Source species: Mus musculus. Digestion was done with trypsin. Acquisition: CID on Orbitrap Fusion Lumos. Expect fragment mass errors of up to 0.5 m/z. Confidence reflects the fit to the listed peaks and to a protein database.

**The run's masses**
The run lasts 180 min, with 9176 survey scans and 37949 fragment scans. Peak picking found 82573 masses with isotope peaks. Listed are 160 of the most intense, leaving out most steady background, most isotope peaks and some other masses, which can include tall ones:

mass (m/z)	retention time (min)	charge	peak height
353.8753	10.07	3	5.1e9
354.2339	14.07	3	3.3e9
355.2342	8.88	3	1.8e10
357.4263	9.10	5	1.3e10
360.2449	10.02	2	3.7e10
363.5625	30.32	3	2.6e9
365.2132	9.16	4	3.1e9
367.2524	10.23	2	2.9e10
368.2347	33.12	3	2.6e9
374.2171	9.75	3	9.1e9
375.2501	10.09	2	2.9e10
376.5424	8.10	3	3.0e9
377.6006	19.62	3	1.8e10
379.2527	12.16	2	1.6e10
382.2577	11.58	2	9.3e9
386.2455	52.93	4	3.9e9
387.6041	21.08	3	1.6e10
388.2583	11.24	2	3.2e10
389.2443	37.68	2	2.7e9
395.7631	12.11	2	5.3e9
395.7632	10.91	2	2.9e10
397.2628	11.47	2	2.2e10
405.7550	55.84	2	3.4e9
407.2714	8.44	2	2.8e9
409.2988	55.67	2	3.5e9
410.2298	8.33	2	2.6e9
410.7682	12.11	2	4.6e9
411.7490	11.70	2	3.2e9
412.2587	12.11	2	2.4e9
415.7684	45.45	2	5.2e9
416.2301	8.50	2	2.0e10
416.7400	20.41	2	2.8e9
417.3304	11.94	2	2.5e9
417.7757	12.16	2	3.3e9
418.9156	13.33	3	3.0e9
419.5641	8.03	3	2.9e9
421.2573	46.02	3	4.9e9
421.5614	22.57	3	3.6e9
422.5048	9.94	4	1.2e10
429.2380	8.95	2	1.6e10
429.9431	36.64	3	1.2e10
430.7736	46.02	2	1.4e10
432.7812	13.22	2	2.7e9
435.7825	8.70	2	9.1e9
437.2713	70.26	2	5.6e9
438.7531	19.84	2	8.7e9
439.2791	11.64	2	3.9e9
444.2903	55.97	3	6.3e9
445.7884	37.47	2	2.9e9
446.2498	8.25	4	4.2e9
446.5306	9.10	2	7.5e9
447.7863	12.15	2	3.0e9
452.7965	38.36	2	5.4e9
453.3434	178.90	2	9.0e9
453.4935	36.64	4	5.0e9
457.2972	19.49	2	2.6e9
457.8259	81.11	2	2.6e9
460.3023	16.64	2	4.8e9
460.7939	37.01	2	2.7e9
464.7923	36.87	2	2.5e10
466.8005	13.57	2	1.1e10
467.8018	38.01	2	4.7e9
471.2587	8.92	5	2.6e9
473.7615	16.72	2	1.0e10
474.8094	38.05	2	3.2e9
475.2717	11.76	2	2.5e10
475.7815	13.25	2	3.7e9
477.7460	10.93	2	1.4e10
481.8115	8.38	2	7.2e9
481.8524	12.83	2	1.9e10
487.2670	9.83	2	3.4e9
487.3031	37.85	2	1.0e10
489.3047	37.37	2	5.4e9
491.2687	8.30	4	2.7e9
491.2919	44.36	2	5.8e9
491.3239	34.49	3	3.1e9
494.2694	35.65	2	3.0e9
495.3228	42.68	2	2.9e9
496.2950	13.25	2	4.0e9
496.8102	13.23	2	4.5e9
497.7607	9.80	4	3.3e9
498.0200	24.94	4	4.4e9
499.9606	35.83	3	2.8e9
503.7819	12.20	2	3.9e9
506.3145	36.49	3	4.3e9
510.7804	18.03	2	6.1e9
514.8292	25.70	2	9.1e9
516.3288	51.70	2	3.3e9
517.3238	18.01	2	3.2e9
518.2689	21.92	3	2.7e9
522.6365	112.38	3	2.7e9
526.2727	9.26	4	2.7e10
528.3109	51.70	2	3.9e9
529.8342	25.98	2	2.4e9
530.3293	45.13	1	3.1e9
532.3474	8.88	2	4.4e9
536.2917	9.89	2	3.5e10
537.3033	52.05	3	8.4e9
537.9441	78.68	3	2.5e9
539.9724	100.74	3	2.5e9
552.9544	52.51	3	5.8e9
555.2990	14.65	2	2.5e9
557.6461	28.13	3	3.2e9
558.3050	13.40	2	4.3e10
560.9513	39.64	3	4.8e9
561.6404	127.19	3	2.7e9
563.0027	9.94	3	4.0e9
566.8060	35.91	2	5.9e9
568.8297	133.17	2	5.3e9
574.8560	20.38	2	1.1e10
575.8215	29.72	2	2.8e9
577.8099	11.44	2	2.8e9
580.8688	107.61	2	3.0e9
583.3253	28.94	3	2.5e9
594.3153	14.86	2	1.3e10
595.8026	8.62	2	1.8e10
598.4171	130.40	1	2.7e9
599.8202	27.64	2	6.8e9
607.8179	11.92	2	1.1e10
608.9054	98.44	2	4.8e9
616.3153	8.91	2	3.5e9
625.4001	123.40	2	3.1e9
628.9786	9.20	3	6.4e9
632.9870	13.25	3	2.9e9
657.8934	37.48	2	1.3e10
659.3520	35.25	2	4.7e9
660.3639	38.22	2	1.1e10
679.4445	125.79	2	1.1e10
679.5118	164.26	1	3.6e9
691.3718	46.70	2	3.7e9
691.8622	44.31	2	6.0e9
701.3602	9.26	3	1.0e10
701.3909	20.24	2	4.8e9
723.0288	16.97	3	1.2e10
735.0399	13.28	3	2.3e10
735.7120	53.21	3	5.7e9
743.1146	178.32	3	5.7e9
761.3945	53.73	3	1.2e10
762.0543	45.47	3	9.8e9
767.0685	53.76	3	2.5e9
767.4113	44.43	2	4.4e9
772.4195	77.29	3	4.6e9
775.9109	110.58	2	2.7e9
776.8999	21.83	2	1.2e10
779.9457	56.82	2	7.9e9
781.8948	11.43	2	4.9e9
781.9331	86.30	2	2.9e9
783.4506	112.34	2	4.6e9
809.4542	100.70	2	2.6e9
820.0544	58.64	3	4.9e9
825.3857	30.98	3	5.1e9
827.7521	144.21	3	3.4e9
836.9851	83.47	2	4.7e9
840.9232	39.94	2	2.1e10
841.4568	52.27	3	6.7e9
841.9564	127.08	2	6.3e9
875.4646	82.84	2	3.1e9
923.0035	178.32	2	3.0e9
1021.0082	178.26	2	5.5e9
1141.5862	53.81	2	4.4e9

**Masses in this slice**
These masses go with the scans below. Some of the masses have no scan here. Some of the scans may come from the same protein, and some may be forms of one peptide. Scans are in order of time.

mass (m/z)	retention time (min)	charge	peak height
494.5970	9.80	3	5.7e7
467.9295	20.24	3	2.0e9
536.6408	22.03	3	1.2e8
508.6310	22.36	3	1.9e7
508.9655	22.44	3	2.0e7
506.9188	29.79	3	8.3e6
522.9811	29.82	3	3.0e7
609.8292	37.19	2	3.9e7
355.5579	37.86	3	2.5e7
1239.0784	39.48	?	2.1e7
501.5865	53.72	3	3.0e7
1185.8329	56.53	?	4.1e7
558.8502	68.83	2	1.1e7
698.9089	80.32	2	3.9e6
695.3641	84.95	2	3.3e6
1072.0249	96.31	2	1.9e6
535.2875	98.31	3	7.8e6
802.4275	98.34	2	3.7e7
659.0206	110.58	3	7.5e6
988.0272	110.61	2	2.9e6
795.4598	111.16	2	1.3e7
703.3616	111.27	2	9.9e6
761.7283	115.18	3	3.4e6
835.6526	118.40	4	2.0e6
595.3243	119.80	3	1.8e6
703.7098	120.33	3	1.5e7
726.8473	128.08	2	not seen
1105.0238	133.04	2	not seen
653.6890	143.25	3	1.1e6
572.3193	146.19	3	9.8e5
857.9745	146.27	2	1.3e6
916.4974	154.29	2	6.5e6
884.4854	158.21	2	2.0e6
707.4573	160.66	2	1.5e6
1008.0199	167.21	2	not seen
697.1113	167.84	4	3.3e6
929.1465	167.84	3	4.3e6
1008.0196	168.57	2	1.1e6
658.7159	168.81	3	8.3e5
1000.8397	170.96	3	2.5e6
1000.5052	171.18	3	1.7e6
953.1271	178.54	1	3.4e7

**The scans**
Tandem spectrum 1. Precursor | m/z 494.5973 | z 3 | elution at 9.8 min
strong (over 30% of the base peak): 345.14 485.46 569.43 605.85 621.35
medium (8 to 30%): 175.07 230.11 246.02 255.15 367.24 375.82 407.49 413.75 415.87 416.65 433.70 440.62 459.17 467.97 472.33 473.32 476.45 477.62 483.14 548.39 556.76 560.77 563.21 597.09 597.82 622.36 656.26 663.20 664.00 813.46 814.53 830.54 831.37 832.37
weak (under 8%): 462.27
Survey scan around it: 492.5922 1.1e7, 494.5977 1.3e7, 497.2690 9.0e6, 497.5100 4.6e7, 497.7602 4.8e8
Identified fragments:
m/z 175.07: y1
m/z 255.15: y2-NH3
m/z 345.14: b1
m/z 413.75: b5++
m/z 459.17: b2
m/z 485.46: y4
m/z 569.43: y10++
m/z 605.85: b9++
m/z 656.26: y6
First choice: (tmt)-DNPNRGNVNPR
Assignment confidence: 99%
Other contenders: none close

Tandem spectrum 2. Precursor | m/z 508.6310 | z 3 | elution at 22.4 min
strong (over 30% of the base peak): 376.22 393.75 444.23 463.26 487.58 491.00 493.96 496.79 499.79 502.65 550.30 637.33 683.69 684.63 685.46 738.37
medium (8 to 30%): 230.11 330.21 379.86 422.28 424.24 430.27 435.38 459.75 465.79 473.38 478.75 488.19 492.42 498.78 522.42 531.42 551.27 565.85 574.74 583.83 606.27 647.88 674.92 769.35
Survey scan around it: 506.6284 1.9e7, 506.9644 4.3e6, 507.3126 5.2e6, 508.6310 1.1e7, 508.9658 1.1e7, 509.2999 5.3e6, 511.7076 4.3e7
Identified fragments:
m/z 376.22: y1
m/z 393.75: b5++
m/z 435.38: b6-H2O++
m/z 444.23: b6++
m/z 463.26: y2
m/z 478.75: b7-H2O++
m/z 487.58: b7++
m/z 502.65: p-H2O+++
m/z 522.42: b8-H2O++
m/z 531.42: b8++
m/z 550.30: y3
m/z 551.27: y3 iso1
m/z 565.85: b9-H2O++
m/z 574.74: b9++
m/z 637.33: y4
m/z 738.37: y5
First choice: (tmt)-RALSETSSSK(tmt)
Assignment confidence: 99%
Other contenders: none close

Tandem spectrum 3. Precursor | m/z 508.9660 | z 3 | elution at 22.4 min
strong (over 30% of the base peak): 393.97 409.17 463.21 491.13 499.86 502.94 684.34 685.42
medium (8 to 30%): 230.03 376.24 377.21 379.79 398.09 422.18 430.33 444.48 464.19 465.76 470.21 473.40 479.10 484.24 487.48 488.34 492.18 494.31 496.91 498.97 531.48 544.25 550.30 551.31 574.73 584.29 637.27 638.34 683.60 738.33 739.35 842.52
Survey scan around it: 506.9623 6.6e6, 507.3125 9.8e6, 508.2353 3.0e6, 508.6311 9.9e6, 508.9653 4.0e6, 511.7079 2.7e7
Identified fragments:
m/z 376.24: y1
m/z 393.97: b5++
m/z 444.48: b6++
m/z 463.21: y2
m/z 502.94: p-H2O+++
m/z 531.48: b8++
m/z 550.30: y3
m/z 551.31: y3 iso1
m/z 574.73: b9++
m/z 637.27: y4
m/z 638.34: y4 iso1
m/z 738.33: y5
First choice: (tmt)-RALSETSSSK(tmt) picked at isotope +1
Assignment confidence: 99%
Other contenders: none close

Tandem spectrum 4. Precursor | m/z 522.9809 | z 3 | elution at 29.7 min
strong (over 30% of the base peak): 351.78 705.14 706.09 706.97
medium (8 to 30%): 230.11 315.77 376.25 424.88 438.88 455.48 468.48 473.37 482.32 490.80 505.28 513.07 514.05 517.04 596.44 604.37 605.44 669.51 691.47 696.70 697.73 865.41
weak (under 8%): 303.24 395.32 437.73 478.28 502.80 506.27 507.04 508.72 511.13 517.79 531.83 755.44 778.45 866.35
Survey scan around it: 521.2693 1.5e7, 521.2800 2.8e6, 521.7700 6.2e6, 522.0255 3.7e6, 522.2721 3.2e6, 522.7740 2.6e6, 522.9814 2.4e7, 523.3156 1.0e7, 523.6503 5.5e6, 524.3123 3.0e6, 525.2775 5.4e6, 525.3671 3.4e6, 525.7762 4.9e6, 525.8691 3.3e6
Identified fragments:
m/z 351.78: b2++
m/z 376.25: y1
m/z 395.32: b3++
m/z 438.88: b4++
m/z 473.37: b5-H2O++
m/z 490.80: y7++
m/z 505.28: y2
m/z 506.27: y2 iso1
m/z 517.04: p-H2O+++
m/z 531.83: b6++
m/z 596.44: b7++
m/z 604.37: y3
m/z 691.47: y4
m/z 778.45: y5
m/z 865.41: y6
m/z 866.35: y6 iso1
First choice: (tmt)-K(tmt)DSSSVEK(tmt)
Assignment confidence: 99%
Other contenders: none close

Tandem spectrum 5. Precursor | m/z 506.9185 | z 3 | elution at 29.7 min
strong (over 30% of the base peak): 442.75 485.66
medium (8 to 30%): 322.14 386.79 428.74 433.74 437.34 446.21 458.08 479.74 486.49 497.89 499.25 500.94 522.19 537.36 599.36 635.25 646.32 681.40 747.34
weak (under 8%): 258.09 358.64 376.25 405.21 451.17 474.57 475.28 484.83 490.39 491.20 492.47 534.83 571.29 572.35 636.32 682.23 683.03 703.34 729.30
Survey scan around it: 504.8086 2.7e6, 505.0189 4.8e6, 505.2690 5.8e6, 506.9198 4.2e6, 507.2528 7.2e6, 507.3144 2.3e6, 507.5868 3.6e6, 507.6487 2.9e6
Identified fragments:
m/z 322.14: y2
m/z 386.79: y6++
m/z 433.74: b6-H2O++
m/z 437.34: y7++
m/z 442.75: b6++
m/z 446.21: b2
m/z 451.17: y3
m/z 499.25: b7++ or b3-H2O
m/z 500.94: p-H2O+++
m/z 522.19: y4
m/z 534.83: b8++
m/z 537.36: y9++
m/z 599.36: b9++
m/z 635.25: y5
m/z 636.32: y5 iso1
m/z 646.32: b4
m/z 729.30: b5-H2O
m/z 747.34: b5
First choice: (tmt)-TDAETHLAEM(ox)R
Assignment confidence: 99%
Other contenders: none close

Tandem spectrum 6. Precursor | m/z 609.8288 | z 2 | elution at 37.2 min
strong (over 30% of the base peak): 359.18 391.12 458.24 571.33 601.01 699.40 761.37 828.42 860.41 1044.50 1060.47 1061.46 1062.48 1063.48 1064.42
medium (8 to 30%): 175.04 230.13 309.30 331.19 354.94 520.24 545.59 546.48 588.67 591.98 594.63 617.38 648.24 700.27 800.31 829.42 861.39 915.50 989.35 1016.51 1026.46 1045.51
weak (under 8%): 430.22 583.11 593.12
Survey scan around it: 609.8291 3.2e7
Identified fragments:
m/z 175.04: y1
m/z 331.19: a1
m/z 359.18: b1
m/z 391.12: y3
m/z 430.22: a2
m/z 458.24: b2
m/z 520.24: y4
m/z 571.33: b3
m/z 601.01: p-H2O++
m/z 648.24: y5
m/z 699.40: b4
m/z 700.27: b4 iso1
m/z 761.37: y6
m/z 828.42: b5
m/z 829.42: b5 iso1
m/z 860.41: y7
m/z 861.39: y7 iso1
m/z 915.50: b6
m/z 1016.51: a7
m/z 1026.46: b7-H2O
m/z 1044.50: b7
m/z 1045.51: b7 iso1
First choice: (tmt)-EVLQESER
Assignment confidence: 99%
Other contenders: none close

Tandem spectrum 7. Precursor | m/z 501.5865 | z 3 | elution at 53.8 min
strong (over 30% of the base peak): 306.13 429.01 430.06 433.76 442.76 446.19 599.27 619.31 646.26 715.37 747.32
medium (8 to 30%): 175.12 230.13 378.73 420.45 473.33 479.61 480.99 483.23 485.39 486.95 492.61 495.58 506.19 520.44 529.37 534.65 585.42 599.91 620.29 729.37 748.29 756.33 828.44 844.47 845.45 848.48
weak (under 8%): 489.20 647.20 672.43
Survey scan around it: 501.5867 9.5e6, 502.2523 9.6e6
Against scan 5, this peptide measures about 16.00 Da lighter. The peaks in common include that scan's b2, b4, b5, b6++, b8++ and b9++. Shifted by that mass, divided by the ion's charge: scan 5's y2 to 306.13, y4 to 506.19, y5 to 619.31, y6++ to 378.73, y7++ to 429.01.
Identified fragments:
m/z 175.12: y1
m/z 306.13: y2
m/z 378.73: y6++
m/z 429.01: y7++
m/z 433.76: b6-H2O++
m/z 442.76: b6++
m/z 446.19: b2
m/z 495.58: p-H2O+++
m/z 506.19: y4
m/z 529.37: y9++
m/z 534.65: b8++
m/z 599.27: b9++
m/z 619.31: y5
m/z 620.29: y5 iso1
m/z 646.26: b4
m/z 647.20: b4 iso1
m/z 729.37: b5-H2O
m/z 747.32: b5
m/z 748.29: b5 iso1
m/z 756.33: y6
First choice: (tmt)-TDAETHLAEMR
Assignment confidence: 99%
Other contenders: none close

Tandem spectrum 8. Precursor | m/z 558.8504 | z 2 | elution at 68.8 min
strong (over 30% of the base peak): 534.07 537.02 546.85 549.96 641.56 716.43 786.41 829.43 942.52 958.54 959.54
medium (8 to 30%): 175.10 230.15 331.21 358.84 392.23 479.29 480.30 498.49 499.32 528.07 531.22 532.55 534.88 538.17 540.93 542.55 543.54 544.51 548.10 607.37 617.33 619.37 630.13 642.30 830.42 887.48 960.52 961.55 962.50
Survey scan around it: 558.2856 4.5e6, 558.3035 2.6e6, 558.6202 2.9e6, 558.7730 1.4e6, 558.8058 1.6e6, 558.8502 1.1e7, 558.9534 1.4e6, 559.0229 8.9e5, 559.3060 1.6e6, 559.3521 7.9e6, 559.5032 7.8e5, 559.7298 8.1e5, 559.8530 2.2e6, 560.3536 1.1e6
Identified fragments:
m/z 175.10: y1
m/z 331.21: b1
m/z 549.96: p-H2O++
m/z 617.33: b4
m/z 716.43: b5
m/z 786.41: y7
m/z 829.43: b6
m/z 830.42: b6 iso1
m/z 942.52: b7
First choice: (tmt)-TSAQVLIR
Assignment confidence: 95%
Other contenders: none close

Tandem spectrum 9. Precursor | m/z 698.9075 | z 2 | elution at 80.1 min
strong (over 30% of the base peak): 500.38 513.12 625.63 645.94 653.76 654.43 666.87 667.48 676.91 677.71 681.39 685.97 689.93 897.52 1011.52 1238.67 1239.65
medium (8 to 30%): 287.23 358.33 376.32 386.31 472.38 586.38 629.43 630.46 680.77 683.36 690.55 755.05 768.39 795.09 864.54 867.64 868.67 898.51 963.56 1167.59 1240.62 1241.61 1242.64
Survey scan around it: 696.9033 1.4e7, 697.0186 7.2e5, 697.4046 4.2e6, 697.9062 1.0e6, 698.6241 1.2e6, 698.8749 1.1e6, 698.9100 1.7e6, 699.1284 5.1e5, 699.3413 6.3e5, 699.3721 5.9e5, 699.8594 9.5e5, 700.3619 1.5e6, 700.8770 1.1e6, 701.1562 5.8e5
Identified fragments:
m/z 287.23: b1
m/z 358.33: a2
m/z 386.31: b2
m/z 472.38: a3
m/z 500.38: b3
m/z 629.43: y6-NH3
m/z 654.43: b5
m/z 689.93: p-H2O++
m/z 864.54: b7
m/z 897.52: y9
m/z 898.51: y9 iso1
m/z 963.56: b8
m/z 1011.52: y10
First choice: (tmt)-GVNPGPIVGTTR
Assignment confidence: 99%
Other contenders: none close

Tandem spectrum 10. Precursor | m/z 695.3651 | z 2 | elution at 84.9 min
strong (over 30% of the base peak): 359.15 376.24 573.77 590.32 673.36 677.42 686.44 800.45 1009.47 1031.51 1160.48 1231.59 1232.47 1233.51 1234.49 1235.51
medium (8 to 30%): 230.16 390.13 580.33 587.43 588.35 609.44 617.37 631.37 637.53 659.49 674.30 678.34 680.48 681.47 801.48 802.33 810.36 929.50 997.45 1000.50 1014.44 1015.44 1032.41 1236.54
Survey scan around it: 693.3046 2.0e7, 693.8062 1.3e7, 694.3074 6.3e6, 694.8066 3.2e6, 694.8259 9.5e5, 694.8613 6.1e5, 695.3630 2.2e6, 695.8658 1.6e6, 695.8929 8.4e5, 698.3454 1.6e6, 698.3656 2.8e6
Identified fragments:
m/z 376.24: y1
m/z 390.13: b1
m/z 580.33: y3
m/z 590.32: b3
m/z 686.44: p-H2O++
m/z 800.45: y5
m/z 801.48: y5 iso1
m/z 810.36: b5
m/z 929.50: y6
m/z 1000.50: y7
m/z 1014.44: b7
First choice: (tmt)-C(cam)AEGYGFK(tmt)
Assignment confidence: 98%
Other contenders: none close

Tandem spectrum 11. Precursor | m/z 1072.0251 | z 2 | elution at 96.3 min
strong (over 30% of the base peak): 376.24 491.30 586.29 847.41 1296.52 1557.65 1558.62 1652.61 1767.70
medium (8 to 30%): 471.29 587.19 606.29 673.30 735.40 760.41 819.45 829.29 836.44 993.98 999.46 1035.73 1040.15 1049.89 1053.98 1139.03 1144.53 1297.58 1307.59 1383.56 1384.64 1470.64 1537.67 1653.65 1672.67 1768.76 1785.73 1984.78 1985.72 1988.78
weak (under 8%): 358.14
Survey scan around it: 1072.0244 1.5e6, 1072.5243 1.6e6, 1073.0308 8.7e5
Identified fragments:
m/z 358.14: b2
m/z 376.24: y1
m/z 471.29: b3
m/z 491.30: y2
m/z 586.29: b4
m/z 587.19: b4 iso1
m/z 606.29: y3
m/z 673.30: b5
m/z 735.40: y4
m/z 760.41: b6
m/z 819.45: a7
m/z 829.29: b7-H2O
m/z 836.44: y5
m/z 847.41: b7
m/z 999.46: y6
m/z 1144.53: b10
m/z 1296.52: y9
m/z 1297.58: y9 iso1
m/z 1307.59: b11
m/z 1383.56: y10
m/z 1384.64: y10 iso1
m/z 1470.64: y11
m/z 1537.67: b13
m/z 1557.65: y12
m/z 1558.62: y12 iso1
m/z 1652.61: b14
m/z 1653.65: b14 iso1
m/z 1672.67: y13
m/z 1767.70: b15
m/z 1785.73: y14
First choice: (tmt)-GALDSSSPEAYTEDDK(tmt)
Assignment confidence: 99%
Other contenders: none close

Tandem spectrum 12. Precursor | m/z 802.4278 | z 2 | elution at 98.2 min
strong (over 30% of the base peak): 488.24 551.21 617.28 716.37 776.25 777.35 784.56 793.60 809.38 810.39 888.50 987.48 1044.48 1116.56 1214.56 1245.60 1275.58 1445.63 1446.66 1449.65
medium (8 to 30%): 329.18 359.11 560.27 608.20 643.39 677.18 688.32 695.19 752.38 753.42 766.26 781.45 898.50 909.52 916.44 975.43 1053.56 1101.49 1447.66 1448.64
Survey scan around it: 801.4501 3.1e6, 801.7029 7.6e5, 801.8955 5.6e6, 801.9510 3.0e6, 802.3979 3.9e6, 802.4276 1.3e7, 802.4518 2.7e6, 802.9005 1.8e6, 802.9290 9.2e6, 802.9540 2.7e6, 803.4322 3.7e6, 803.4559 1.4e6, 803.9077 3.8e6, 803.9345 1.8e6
Identified fragments:
m/z 359.11: b1
m/z 488.24: b2
m/z 560.27: y5
m/z 617.28: b3
m/z 688.32: y6
m/z 716.37: b4
m/z 793.60: p-H2O++
m/z 888.50: y8
m/z 898.50: b6-H2O
m/z 916.44: b6
m/z 987.48: y9
m/z 1044.48: b7
m/z 1101.49: b8
m/z 1116.56: y10
m/z 1214.56: b9
m/z 1245.60: y11
First choice: (tmt)-EEEVSLQGINTR
Assignment confidence: 99%
Other contenders: none close

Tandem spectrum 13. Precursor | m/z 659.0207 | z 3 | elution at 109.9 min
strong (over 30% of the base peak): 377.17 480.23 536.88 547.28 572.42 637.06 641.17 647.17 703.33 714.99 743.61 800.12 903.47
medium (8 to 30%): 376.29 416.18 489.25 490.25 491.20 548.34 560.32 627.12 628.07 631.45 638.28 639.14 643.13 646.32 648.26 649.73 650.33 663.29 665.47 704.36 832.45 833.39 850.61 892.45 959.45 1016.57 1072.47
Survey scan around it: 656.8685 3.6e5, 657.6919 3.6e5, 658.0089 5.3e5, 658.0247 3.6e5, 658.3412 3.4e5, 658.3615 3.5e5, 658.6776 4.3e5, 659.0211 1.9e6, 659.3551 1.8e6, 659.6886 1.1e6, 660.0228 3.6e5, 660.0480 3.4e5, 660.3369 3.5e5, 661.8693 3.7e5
Identified fragments:
m/z 377.17: y3
m/z 490.25: y4
m/z 491.20: y4 iso1
m/z 536.88: b8++
m/z 547.28: y5
m/z 548.34: y5 iso1
m/z 572.42: b9++
m/z 637.06: b10++
m/z 646.32: y6
m/z 663.29: b4
m/z 665.47: b11++
m/z 703.33: y7
m/z 704.36: y7 iso1
m/z 714.99: b12++
m/z 743.61: b13++
m/z 800.12: b14++
m/z 832.45: y8
m/z 833.39: y8 iso1
m/z 850.61: b15++
m/z 903.47: y9
m/z 959.45: b7
m/z 1016.57: y10
m/z 1072.47: b8
First choice: (tmt)-ASM(ox)QPAQIAEGVGITTR
Assignment confidence: 99%
Other contenders: none close

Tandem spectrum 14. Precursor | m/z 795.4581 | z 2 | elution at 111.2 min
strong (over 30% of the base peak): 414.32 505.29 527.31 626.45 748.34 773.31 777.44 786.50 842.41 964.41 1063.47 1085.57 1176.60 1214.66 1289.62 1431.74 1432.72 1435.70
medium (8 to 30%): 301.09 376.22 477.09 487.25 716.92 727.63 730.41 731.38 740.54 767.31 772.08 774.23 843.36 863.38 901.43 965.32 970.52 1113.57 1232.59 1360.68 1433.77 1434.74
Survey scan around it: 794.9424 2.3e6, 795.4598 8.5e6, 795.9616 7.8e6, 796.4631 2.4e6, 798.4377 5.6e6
Identified fragments:
m/z 301.09: b1
m/z 376.22: y1
m/z 414.32: b2
m/z 487.25: y2-H2O
m/z 505.29: y2
m/z 527.31: b3
m/z 626.45: b4
m/z 727.63: b5
m/z 730.41: y4-H2O
m/z 731.38: y4-NH3
m/z 748.34: y4
m/z 786.50: p-H2O++
m/z 842.41: b6
m/z 843.36: b6 iso1
m/z 863.38: y5
m/z 964.41: y6
m/z 965.32: y6 iso1
m/z 970.52: b7
m/z 1063.47: y7
m/z 1085.57: b8
m/z 1176.60: y8
m/z 1214.66: b9
m/z 1289.62: y9
First choice: (tmt)-ALLVTDQDEK(tmt)
Assignment confidence: 99%
Other contenders: none close

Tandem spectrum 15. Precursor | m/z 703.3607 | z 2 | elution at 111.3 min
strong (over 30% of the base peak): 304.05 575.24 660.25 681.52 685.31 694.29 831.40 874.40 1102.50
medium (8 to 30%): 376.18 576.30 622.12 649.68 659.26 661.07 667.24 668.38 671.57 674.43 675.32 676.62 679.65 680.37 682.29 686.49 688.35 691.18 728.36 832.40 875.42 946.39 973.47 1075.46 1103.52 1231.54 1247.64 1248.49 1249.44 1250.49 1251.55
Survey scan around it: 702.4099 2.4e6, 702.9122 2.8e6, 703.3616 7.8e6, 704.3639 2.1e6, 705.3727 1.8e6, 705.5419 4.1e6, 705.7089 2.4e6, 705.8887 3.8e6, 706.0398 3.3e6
Identified fragments:
m/z 304.05: y2
m/z 575.24: b3
m/z 576.30: b3 iso1
m/z 688.35: b4
m/z 694.29: p-H2O++
m/z 831.40: y6
m/z 832.40: y6 iso1
m/z 874.40: b5
m/z 875.42: b5 iso1
m/z 946.39: y7
m/z 973.47: b6
m/z 1075.46: y8
m/z 1102.50: b7
m/z 1103.52: b7 iso1
m/z 1231.54: b8
First choice: (tmt)-TEDLWVEER
Assignment confidence: 99%
Other contenders: none close

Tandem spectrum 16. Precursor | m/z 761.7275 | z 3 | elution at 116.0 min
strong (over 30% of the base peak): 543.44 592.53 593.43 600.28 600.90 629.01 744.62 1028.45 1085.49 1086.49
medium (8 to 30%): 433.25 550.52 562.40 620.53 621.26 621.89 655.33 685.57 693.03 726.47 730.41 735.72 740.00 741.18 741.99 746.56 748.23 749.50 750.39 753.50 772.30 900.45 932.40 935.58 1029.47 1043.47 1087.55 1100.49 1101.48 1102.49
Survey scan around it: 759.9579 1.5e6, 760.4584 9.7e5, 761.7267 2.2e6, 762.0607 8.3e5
Identified fragments: nothing assigned
First choice: not identified

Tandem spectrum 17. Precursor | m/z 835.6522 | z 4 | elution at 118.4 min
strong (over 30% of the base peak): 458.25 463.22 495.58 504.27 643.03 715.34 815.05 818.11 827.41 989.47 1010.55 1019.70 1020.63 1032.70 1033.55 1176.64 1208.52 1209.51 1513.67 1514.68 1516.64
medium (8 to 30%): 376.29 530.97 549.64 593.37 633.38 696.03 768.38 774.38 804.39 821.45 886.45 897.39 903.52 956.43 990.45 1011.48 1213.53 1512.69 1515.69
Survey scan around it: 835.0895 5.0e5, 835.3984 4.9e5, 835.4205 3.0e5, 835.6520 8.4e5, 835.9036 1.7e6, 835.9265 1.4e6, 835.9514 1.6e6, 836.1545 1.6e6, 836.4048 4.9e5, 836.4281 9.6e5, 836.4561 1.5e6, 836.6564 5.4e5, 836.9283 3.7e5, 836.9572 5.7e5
Identified fragments:
m/z 376.29: y1
m/z 495.58: y7++
m/z 504.27: y2
m/z 530.97: y8++
m/z 633.38: y3
m/z 804.39: y5-NH3
m/z 821.45: y5
m/z 886.45: b7
m/z 989.47: y7
m/z 990.45: y7 iso1
m/z 1019.70: y17++
m/z 1032.70: b18++
First choice: (tmt)-ATNLAGETESVSDC(cam)ADNVSEAPATSEQK(tmt)
Assignment confidence: 90%
Other contenders: none close

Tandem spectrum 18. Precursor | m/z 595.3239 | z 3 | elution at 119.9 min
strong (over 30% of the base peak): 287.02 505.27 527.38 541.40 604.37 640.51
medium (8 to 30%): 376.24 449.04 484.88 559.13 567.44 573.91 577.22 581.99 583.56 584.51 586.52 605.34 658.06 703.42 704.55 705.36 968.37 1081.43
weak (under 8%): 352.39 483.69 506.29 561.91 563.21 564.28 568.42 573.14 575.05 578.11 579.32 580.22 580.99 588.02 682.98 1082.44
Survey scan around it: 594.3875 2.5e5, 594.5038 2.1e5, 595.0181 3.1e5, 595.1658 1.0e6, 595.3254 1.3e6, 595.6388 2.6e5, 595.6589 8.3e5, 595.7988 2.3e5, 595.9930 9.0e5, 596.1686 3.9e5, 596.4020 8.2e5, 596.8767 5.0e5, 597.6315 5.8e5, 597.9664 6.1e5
Identified fragments:
m/z 352.39: y4++
m/z 376.24: y1
m/z 484.88: b6++
m/z 505.27: y2
m/z 506.29: y2 iso1
m/z 541.40: b7++
m/z 581.99: b8-H2O++
m/z 604.37: y3
m/z 605.34: y3 iso1
m/z 640.51: b9++
m/z 703.42: y4
m/z 968.37: b6
m/z 1081.43: b7
m/z 1082.44: b7 iso1
First choice: (tmt)-SIEM(ox)M(ox)DIVVEK(tmt)
Assignment confidence: 99%
Other contenders: none close

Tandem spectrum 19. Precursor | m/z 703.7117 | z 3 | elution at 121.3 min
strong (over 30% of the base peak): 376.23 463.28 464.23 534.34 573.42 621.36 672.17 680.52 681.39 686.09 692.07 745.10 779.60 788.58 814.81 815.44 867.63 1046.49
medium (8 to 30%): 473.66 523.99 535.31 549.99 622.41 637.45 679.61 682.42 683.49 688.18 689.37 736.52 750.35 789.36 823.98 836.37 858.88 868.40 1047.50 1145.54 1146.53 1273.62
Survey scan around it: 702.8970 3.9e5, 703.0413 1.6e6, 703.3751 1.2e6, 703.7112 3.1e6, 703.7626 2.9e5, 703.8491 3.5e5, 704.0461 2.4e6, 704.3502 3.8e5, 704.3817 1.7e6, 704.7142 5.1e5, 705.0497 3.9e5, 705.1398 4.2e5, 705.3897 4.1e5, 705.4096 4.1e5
Identified fragments:
m/z 376.23: y1
m/z 463.28: y2
m/z 464.23: y2 iso1
m/z 523.99: b7++ or y8-NH3++
m/z 534.34: y3
m/z 535.31: y3 iso1
m/z 573.42: b8++
m/z 621.36: y4
m/z 622.41: y4 iso1
m/z 637.45: b9++
m/z 745.10: b11++
m/z 779.60: b12-H2O++
m/z 788.58: b12++
m/z 814.81: b13-H2O++
m/z 823.98: b13++
m/z 836.37: y6
m/z 858.88: b14-H2O++ or b14-NH3++
m/z 867.63: b14++
m/z 1046.49: b7
m/z 1047.50: b7 iso1
m/z 1145.54: b8
m/z 1146.53: b8 iso1
m/z 1273.62: b9
First choice: (tmt)-TLWETGEVQSQSASK(tmt)
Assignment confidence: 99%
Other contenders: none close

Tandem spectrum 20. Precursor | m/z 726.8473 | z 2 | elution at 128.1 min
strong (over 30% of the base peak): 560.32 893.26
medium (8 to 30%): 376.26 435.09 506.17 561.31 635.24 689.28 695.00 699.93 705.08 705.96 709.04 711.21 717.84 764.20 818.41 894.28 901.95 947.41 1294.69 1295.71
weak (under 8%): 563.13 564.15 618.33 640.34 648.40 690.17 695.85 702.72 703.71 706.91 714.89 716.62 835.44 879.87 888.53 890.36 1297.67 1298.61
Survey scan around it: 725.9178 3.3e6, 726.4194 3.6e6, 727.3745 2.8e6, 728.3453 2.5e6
Identified fragments:
m/z 376.26: y1
m/z 435.09: b3
m/z 506.17: b4
m/z 560.32: y3
m/z 561.31: y3 iso1
m/z 635.24: b5
m/z 640.34: y9++
m/z 689.28: y4
m/z 690.17: y4 iso1
m/z 717.84: p-H2O++
m/z 764.20: b6
m/z 818.41: y5
m/z 893.26: b7
m/z 894.28: b7 iso1
m/z 947.41: y6
First choice: (ac)-MNFAEEEPSK(tmt)
Assignment confidence: 99%
Other contenders: none close

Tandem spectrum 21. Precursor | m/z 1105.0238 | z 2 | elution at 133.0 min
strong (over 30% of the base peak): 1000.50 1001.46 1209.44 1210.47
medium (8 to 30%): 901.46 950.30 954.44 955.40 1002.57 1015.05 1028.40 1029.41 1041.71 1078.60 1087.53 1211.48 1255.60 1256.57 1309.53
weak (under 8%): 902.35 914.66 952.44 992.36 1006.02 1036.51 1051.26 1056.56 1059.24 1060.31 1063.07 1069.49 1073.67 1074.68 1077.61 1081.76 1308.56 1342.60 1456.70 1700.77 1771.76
Identified fragments:
m/z 901.46: b7
m/z 902.35: b7 iso1
m/z 954.44: y9
m/z 955.40: y9 iso1
m/z 1000.50: b8
m/z 1001.46: b8 iso1
m/z 1069.49: a9
m/z 1209.44: y12
m/z 1255.60: b11
m/z 1256.57: b11 iso1
m/z 1308.56: y13
m/z 1342.60: b12
First choice: (tmt)-GVDSANQVPSASLDEAGAEY
Assignment confidence: 60%
Other contenders: none close

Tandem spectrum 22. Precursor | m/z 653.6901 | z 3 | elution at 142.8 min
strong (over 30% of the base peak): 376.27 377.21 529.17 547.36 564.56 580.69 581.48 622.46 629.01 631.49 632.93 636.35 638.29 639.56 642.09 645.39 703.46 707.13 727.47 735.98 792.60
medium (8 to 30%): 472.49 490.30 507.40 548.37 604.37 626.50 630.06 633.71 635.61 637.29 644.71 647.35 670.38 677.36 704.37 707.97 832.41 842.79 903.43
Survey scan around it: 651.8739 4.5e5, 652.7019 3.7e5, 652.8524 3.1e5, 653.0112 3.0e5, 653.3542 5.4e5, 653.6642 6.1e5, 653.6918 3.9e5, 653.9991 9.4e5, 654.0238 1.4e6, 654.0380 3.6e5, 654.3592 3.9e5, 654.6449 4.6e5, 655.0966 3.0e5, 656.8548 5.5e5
Compared with scan 13, the neutral mass is about 15.99 Da lighter. Recurring here: scan 13's y3, y4, y5, y7, y8 and y9. Moved by the same mass, divided by the ion's charge: scan 13's b4 to 647.35, b8++ to 529.17, b9++ to 564.56, b10++ to 629.01, b12++ to 707.13.
Identified fragments:
m/z 377.21: y3
m/z 472.49: b7++ or y4-H2O
m/z 490.30: y4
m/z 529.17: b8++
m/z 547.36: y5
m/z 548.37: y5 iso1
m/z 564.56: b9++
m/z 629.01: b10++
m/z 647.35: b4
m/z 703.46: y7
m/z 707.13: b12++
m/z 832.41: y8
m/z 842.79: b15++
m/z 903.43: y9
First choice: (tmt)-ASMQPAQIAEGVGITTR
Assignment confidence: 90%
Other contenders: none close

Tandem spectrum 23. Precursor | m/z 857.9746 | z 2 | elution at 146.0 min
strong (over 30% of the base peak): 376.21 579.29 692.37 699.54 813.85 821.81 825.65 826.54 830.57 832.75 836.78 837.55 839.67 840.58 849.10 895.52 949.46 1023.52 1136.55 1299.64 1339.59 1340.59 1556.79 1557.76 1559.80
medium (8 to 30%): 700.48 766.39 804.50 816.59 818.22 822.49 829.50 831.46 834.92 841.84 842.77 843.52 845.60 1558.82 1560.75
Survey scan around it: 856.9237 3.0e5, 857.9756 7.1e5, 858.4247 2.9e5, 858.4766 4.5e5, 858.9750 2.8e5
Identified fragments:
m/z 376.21: y1
m/z 579.29: b3
m/z 692.37: b4
m/z 766.39: y4
m/z 849.10: p-H2O++
m/z 895.52: y5
m/z 949.46: b6
m/z 1023.52: y6
m/z 1136.55: y7
m/z 1299.64: y8
m/z 1339.59: b9
m/z 1340.59: b9 iso1
First choice: (tmt)-SVYLQEFQDK(tmt)
Assignment confidence: 98%
Other contenders: none close

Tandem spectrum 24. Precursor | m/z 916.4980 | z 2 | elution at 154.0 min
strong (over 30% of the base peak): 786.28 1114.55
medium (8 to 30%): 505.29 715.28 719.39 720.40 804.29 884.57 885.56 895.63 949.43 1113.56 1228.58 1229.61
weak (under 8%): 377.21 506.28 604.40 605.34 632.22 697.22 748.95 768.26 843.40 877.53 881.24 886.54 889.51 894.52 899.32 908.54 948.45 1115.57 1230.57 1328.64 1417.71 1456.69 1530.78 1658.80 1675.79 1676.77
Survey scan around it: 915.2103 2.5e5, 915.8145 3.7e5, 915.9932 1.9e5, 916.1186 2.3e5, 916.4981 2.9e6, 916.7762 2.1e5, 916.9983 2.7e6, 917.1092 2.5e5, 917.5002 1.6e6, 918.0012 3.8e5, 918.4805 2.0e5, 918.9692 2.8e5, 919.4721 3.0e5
Identified fragments:
m/z 377.21: b1
m/z 505.29: b2
m/z 506.28: b2 iso1
m/z 604.40: b3
m/z 719.39: b4
m/z 884.57: y7
m/z 948.45: b6
m/z 1113.56: y9
m/z 1228.58: y10
First choice: (tmt)-FQVN(deam)NDNQLLLQR
Assignment confidence: 70%
Other contenders: none close

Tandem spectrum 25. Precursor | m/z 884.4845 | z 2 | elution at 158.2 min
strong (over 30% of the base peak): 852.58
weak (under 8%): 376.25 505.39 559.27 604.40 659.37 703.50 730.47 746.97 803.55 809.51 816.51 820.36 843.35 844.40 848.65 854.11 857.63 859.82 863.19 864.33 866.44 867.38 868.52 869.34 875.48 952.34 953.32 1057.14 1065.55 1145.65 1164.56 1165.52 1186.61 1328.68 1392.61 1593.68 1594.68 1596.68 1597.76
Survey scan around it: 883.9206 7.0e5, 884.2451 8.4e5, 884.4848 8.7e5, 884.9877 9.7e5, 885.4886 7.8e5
Compared with scan 18, the neutral mass is about 16.00 Da lighter. Shared peaks include that scan's y1, y3 and y4. Moved by the same mass: scan 18's b6 to 952.34, b7 to 1065.55.
Identified fragments:
m/z 376.25: y1
m/z 604.40: y3
m/z 703.50: y4
m/z 816.51: y5
m/z 875.48: p-H2O++
m/z 952.34: b6
m/z 953.32: b6 iso1
m/z 1065.55: b7
m/z 1164.56: b8
m/z 1165.52: b8 iso1
First choice: (tmt)-SIEMM(ox)DIVVEK(tmt)
Assignment confidence: 50%
Other contenders: (tmt)-SIEM(ox)MDIVVEK(tmt) (prob. 40%)
Positional isomers that this scan does not fully resolve.

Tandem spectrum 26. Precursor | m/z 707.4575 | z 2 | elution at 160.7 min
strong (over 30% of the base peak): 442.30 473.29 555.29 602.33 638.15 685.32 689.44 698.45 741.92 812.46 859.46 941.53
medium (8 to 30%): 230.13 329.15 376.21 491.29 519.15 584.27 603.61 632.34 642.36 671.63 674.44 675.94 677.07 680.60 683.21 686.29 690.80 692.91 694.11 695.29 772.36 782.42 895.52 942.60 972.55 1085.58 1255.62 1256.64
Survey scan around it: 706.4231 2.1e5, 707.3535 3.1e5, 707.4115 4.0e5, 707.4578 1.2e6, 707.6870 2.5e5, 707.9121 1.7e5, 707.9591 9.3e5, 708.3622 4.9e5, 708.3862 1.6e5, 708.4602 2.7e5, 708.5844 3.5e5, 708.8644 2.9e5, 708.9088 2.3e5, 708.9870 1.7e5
Identified fragments:
m/z 329.15: b1
m/z 376.21: y1
m/z 442.30: b2
m/z 473.29: y2
m/z 555.29: b3
m/z 584.27: y3-H2O
m/z 602.33: y3
m/z 642.36: b4
m/z 698.45: p-H2O++
m/z 772.36: y5
m/z 812.46: b6
m/z 859.46: y6
m/z 941.53: b7
m/z 942.60: b7 iso1
m/z 972.55: y7
m/z 1085.58: y8
First choice: (tmt)-VLISGLEPK(tmt)
Assignment confidence: 99%
Other contenders: none close

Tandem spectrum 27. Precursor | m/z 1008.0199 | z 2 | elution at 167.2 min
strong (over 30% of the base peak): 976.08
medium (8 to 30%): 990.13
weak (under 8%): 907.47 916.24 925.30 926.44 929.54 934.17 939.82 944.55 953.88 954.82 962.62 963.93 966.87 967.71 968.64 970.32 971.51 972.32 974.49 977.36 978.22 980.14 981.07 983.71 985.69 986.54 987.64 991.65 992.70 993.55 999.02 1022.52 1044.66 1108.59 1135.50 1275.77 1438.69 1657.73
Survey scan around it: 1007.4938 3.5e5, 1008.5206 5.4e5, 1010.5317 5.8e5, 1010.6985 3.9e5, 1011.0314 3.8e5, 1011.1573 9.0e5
Identified fragments:
m/z 907.47: b6
m/z 993.55: y9
m/z 999.02: p-H2O++
m/z 1022.52: b7
m/z 1108.59: y10
m/z 1135.50: b8
m/z 1438.69: y13
First choice: (tmt)-FSINTDDIM(ox)GTSLTVR
Assignment confidence: 90%
Other contenders: none close

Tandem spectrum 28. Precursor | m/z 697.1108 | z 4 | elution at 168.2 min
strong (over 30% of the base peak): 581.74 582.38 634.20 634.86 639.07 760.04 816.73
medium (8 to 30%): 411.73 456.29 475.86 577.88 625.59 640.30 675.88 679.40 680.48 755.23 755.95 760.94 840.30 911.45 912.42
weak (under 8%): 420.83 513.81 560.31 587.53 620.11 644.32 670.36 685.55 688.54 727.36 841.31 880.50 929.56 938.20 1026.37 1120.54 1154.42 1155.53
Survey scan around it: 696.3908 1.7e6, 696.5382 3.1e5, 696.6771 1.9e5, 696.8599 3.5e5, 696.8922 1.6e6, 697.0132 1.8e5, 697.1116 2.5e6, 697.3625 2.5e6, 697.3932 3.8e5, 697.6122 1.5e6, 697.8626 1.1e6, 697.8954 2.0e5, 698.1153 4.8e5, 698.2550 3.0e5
Identified fragments:
m/z 456.29: b6++
m/z 475.86: y6++
m/z 560.31: y3
m/z 577.88: b8++
m/z 581.74: y8++
m/z 625.59: y14+++
m/z 639.07: y9++
m/z 727.36: b4
m/z 755.23: b11++
m/z 760.04: y11++
m/z 816.73: y12++
m/z 840.30: b5
m/z 841.31: b5 iso1
m/z 880.50: y13++
m/z 911.45: b6
m/z 912.42: b6 iso1
m/z 938.20: y14++
m/z 1154.42: b8
m/z 1155.53: b8 iso1
First choice: (tmt)-SC(cam)YSLADQLELNPDFSRPSK(tmt)
Assignment confidence: 99%
Other contenders: none close

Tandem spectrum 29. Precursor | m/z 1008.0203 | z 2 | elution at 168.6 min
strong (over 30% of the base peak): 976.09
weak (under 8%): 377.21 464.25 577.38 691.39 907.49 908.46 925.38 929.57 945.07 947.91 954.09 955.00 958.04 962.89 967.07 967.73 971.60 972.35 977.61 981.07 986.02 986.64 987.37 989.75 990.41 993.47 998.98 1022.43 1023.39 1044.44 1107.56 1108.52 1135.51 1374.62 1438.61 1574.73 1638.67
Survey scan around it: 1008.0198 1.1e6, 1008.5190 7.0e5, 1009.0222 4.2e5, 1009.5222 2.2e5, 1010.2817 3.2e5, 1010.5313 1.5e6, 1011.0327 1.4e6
The same precursor as scan 27. Shared peaks include that scan's b6, b7, b8, y9 and y10.
Identified fragments:
m/z 377.21: b1
m/z 464.25: b2
m/z 907.49: b6
m/z 908.46: b6 iso1
m/z 993.47: y9
m/z 1022.43: b7
m/z 1023.39: b7 iso1
m/z 1108.52: y10
m/z 1135.51: b8
First choice: (tmt)-FSINTDDIM(ox)GTSLTVR
Assignment confidence: 90%
Other contenders: none close

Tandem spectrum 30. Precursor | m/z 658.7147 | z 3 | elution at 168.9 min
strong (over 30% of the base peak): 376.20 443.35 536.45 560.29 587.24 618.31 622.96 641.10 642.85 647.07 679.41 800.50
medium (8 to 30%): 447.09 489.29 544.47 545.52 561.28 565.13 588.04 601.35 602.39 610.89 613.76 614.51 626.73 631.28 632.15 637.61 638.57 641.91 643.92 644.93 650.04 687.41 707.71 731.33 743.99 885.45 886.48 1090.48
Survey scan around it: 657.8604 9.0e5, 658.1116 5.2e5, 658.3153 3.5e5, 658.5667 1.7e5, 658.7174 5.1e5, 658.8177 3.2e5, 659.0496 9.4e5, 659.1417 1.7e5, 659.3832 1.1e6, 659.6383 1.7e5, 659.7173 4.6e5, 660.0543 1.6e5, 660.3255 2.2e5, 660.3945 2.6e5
Identified fragments:
m/z 376.20: y1
m/z 443.35: y6++
m/z 536.45: b9-H2O++
m/z 544.47: y8++
m/z 560.29: y3
m/z 601.35: y9++
m/z 618.31: b4
m/z 707.71: b12++ or y12++
m/z 885.45: y6
m/z 886.48: y6 iso1
First choice: (tmt)-M(ox)LAGGVLTTPLDPSK(tmt)
Assignment confidence: 95%
Other contenders: none close

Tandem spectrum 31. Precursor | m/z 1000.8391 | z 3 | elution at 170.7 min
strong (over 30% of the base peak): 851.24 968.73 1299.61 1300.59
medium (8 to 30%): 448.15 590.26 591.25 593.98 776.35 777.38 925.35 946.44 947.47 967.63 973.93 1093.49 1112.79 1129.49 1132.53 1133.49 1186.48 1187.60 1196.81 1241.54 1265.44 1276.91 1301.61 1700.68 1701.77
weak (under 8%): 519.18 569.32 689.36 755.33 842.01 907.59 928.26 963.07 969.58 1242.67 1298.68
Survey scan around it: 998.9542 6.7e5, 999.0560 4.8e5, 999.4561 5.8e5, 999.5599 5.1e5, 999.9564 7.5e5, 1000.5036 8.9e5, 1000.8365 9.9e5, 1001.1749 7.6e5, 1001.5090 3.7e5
Identified fragments:
m/z 448.15: y4
m/z 519.18: y5
m/z 590.26: y6
m/z 591.25: y6 iso1
m/z 593.98: b10++
m/z 689.36: y7
m/z 776.35: y8
m/z 777.38: y8 iso1
m/z 842.01: y17-H2O++
m/z 851.24: y17++
m/z 907.59: y18++
m/z 925.35: b16-H2O++
m/z 946.44: y10
m/z 1112.79: b20++
m/z 1129.49: b9
m/z 1132.53: y12
m/z 1133.49: y12 iso1
m/z 1186.48: b10
m/z 1187.60: b10 iso1
m/z 1196.81: b22-H2O++
m/z 1241.54: b23++
m/z 1276.91: b24++
m/z 1299.61: b11
m/z 1300.59: b11 iso1
m/z 1700.68: y17
First choice: (tmt)-VEGSPTEEAGLPTELQGEGLSVAASEGR picked at isotope +1
Assignment confidence: 90%
Other contenders: none close

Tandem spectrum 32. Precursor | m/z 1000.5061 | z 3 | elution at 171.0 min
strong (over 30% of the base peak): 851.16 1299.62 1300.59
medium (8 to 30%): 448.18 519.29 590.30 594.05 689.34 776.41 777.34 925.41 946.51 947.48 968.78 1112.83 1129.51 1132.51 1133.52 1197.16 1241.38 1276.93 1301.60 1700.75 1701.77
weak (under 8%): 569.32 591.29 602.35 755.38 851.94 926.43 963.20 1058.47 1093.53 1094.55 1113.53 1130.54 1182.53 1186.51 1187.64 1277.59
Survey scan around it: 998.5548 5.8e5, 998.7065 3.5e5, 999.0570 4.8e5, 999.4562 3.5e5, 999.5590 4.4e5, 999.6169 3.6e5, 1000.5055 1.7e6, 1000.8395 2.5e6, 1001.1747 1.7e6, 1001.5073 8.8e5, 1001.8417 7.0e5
Identified fragments:
m/z 448.18: y4
m/z 519.29: y5
m/z 590.30: y6
m/z 591.29: y6 iso1
m/z 594.05: b10++
m/z 602.35: b4
m/z 689.34: y7
m/z 776.41: y8
m/z 777.34: y8 iso1
m/z 851.16: y17++
m/z 925.41: b16-H2O++
m/z 946.51: y10
m/z 947.48: y10 iso1
m/z 1112.83: b20++
m/z 1129.51: b9
m/z 1130.54: b9 iso1
m/z 1132.51: y12
m/z 1133.52: y12 iso1
m/z 1186.51: b10
m/z 1187.64: b10 iso1
m/z 1241.38: b23++
m/z 1276.93: b24++
m/z 1299.62: b11
m/z 1300.59: b11 iso1
m/z 1700.75: y17
m/z 1701.77: y17 iso1
First choice: (tmt)-VEGSPTEEAGLPTELQGEGLSVAASEGR
Assignment confidence: 90%
Other contenders: none close

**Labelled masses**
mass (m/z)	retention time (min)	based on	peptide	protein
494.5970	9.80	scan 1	(tmt)-DNPNRGNVNPR	Wasf2
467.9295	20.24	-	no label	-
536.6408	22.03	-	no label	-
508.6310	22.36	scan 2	(tmt)-RALSETSSSK(tmt)	Kcnb1
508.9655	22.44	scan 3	(tmt)-RALSETSSSK(tmt) picked at isotope +1	Kcnb1
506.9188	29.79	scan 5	(tmt)-TDAETHLAEM(ox)R	Numa1
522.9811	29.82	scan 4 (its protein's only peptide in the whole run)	(tmt)-K(tmt)DSSSVEK(tmt)	Hnrnpab (rests on one peptide)
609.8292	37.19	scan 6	(tmt)-EVLQESER	Tmpo
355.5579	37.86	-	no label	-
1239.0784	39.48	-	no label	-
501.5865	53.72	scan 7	(tmt)-TDAETHLAEMR	Numa1
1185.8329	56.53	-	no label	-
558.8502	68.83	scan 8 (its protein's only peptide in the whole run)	(tmt)-TSAQVLIR	Akr1b8 (rests on one peptide)
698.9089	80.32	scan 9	(tmt)-GVNPGPIVGTTR	Tmpo
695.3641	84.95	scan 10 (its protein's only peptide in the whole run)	(tmt)-C(cam)AEGYGFK(tmt)	Ptprm (rests on one peptide)
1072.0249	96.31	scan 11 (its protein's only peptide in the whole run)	(tmt)-GALDSSSPEAYTEDDK(tmt)	Tmem233 (rests on one peptide)
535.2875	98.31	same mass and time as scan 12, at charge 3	(tmt)-EEEVSLQGINTR	Wasf2
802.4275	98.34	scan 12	(tmt)-EEEVSLQGINTR	Wasf2
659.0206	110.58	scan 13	(tmt)-ASM(ox)QPAQIAEGVGITTR	Numa1
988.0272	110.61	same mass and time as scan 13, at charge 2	(tmt)-ASM(ox)QPAQIAEGVGITTR	Numa1
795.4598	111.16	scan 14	(tmt)-ALLVTDQDEK(tmt)	Usp8
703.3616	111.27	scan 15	(tmt)-TEDLWVEER	Enpp3
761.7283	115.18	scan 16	no label	-
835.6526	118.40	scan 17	(tmt)-ATNLAGETESVSDC(cam)ADNVSEAPATSEQK(tmt)	Lrba
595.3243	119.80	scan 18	(tmt)-SIEM(ox)M(ox)DIVVEK(tmt)	Kcnb1
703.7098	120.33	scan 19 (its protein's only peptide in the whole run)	(tmt)-TLWETGEVQSQSASK(tmt)	Lsp1 (rests on one peptide)
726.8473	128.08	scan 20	(ac)-MNFAEEEPSK(tmt)	Enpep
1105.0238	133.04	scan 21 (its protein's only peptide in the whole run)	(tmt)-GVDSANQVPSASLDEAGAEY (uncertain)	Ifit2, if the peptide is right (rests on one peptide)
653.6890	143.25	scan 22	(tmt)-ASMQPAQIAEGVGITTR	Numa1
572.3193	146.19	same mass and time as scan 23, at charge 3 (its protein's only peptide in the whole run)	(tmt)-SVYLQEFQDK(tmt)	Skap2 (rests on one peptide)
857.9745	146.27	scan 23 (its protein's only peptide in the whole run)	(tmt)-SVYLQEFQDK(tmt)	Skap2 (rests on one peptide)
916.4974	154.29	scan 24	(tmt)-FQVN(deam)NDNQLLLQR (uncertain)	A2m, if the peptide is right
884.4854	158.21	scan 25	(tmt)-SIEMM(ox)DIVVEK(tmt) (site uncertain)	Kcnb1
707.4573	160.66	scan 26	(tmt)-VLISGLEPK(tmt)	Tnxb
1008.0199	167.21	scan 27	(tmt)-FSINTDDIM(ox)GTSLTVR	A2m
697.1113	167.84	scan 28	(tmt)-SC(cam)YSLADQLELNPDFSRPSK(tmt)	Agl
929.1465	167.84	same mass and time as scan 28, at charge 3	(tmt)-SC(cam)YSLADQLELNPDFSRPSK(tmt)	Agl
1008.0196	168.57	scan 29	(tmt)-FSINTDDIM(ox)GTSLTVR	A2m
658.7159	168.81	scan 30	(tmt)-M(ox)LAGGVLTTPLDPSK(tmt)	Tacc2
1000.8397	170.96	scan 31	(tmt)-VEGSPTEEAGLPTELQGEGLSVAASEGR picked at isotope +1	a variant or close relative of Lrba
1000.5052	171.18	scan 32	(tmt)-VEGSPTEEAGLPTELQGEGLSVAASEGR	a variant or close relative of Lrba
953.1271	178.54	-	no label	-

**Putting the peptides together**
- Scans 1 and 12: 2 peptides of Actin-binding protein WASF2 (Wasf2, Q8BH43). These scans cover residues 86-97 and 184-194 of its 497 residues.
- Scans 2, 3, 18 and 25: 2 peptides of Potassium voltage-gated channel subfamily B member 1 (Kcnb1, Q03717). These scans cover residues 457-467 and 493-502 of its 857 residues.
- Scans 5, 7, 13 and 22: 2 peptides of Nuclear mitotic apparatus protein 1 (Numa1, E9Q7G0). These scans cover residues 1481-1491 and 1950-1966 of its 2094 residues.
- Scans 6 and 9: 2 peptides of Lamina-associated polypeptide 2, isoforms alpha/zeta (Tmpo, Q61033). These scans cover residues 127-138 and 356-363 of its 693 residues.
- Scans 17, 31 and 32: 2 peptides of Lipopolysaccharide-responsive and beige-like anchor protein (Lrba, Q9ESE1) or of its close relatives.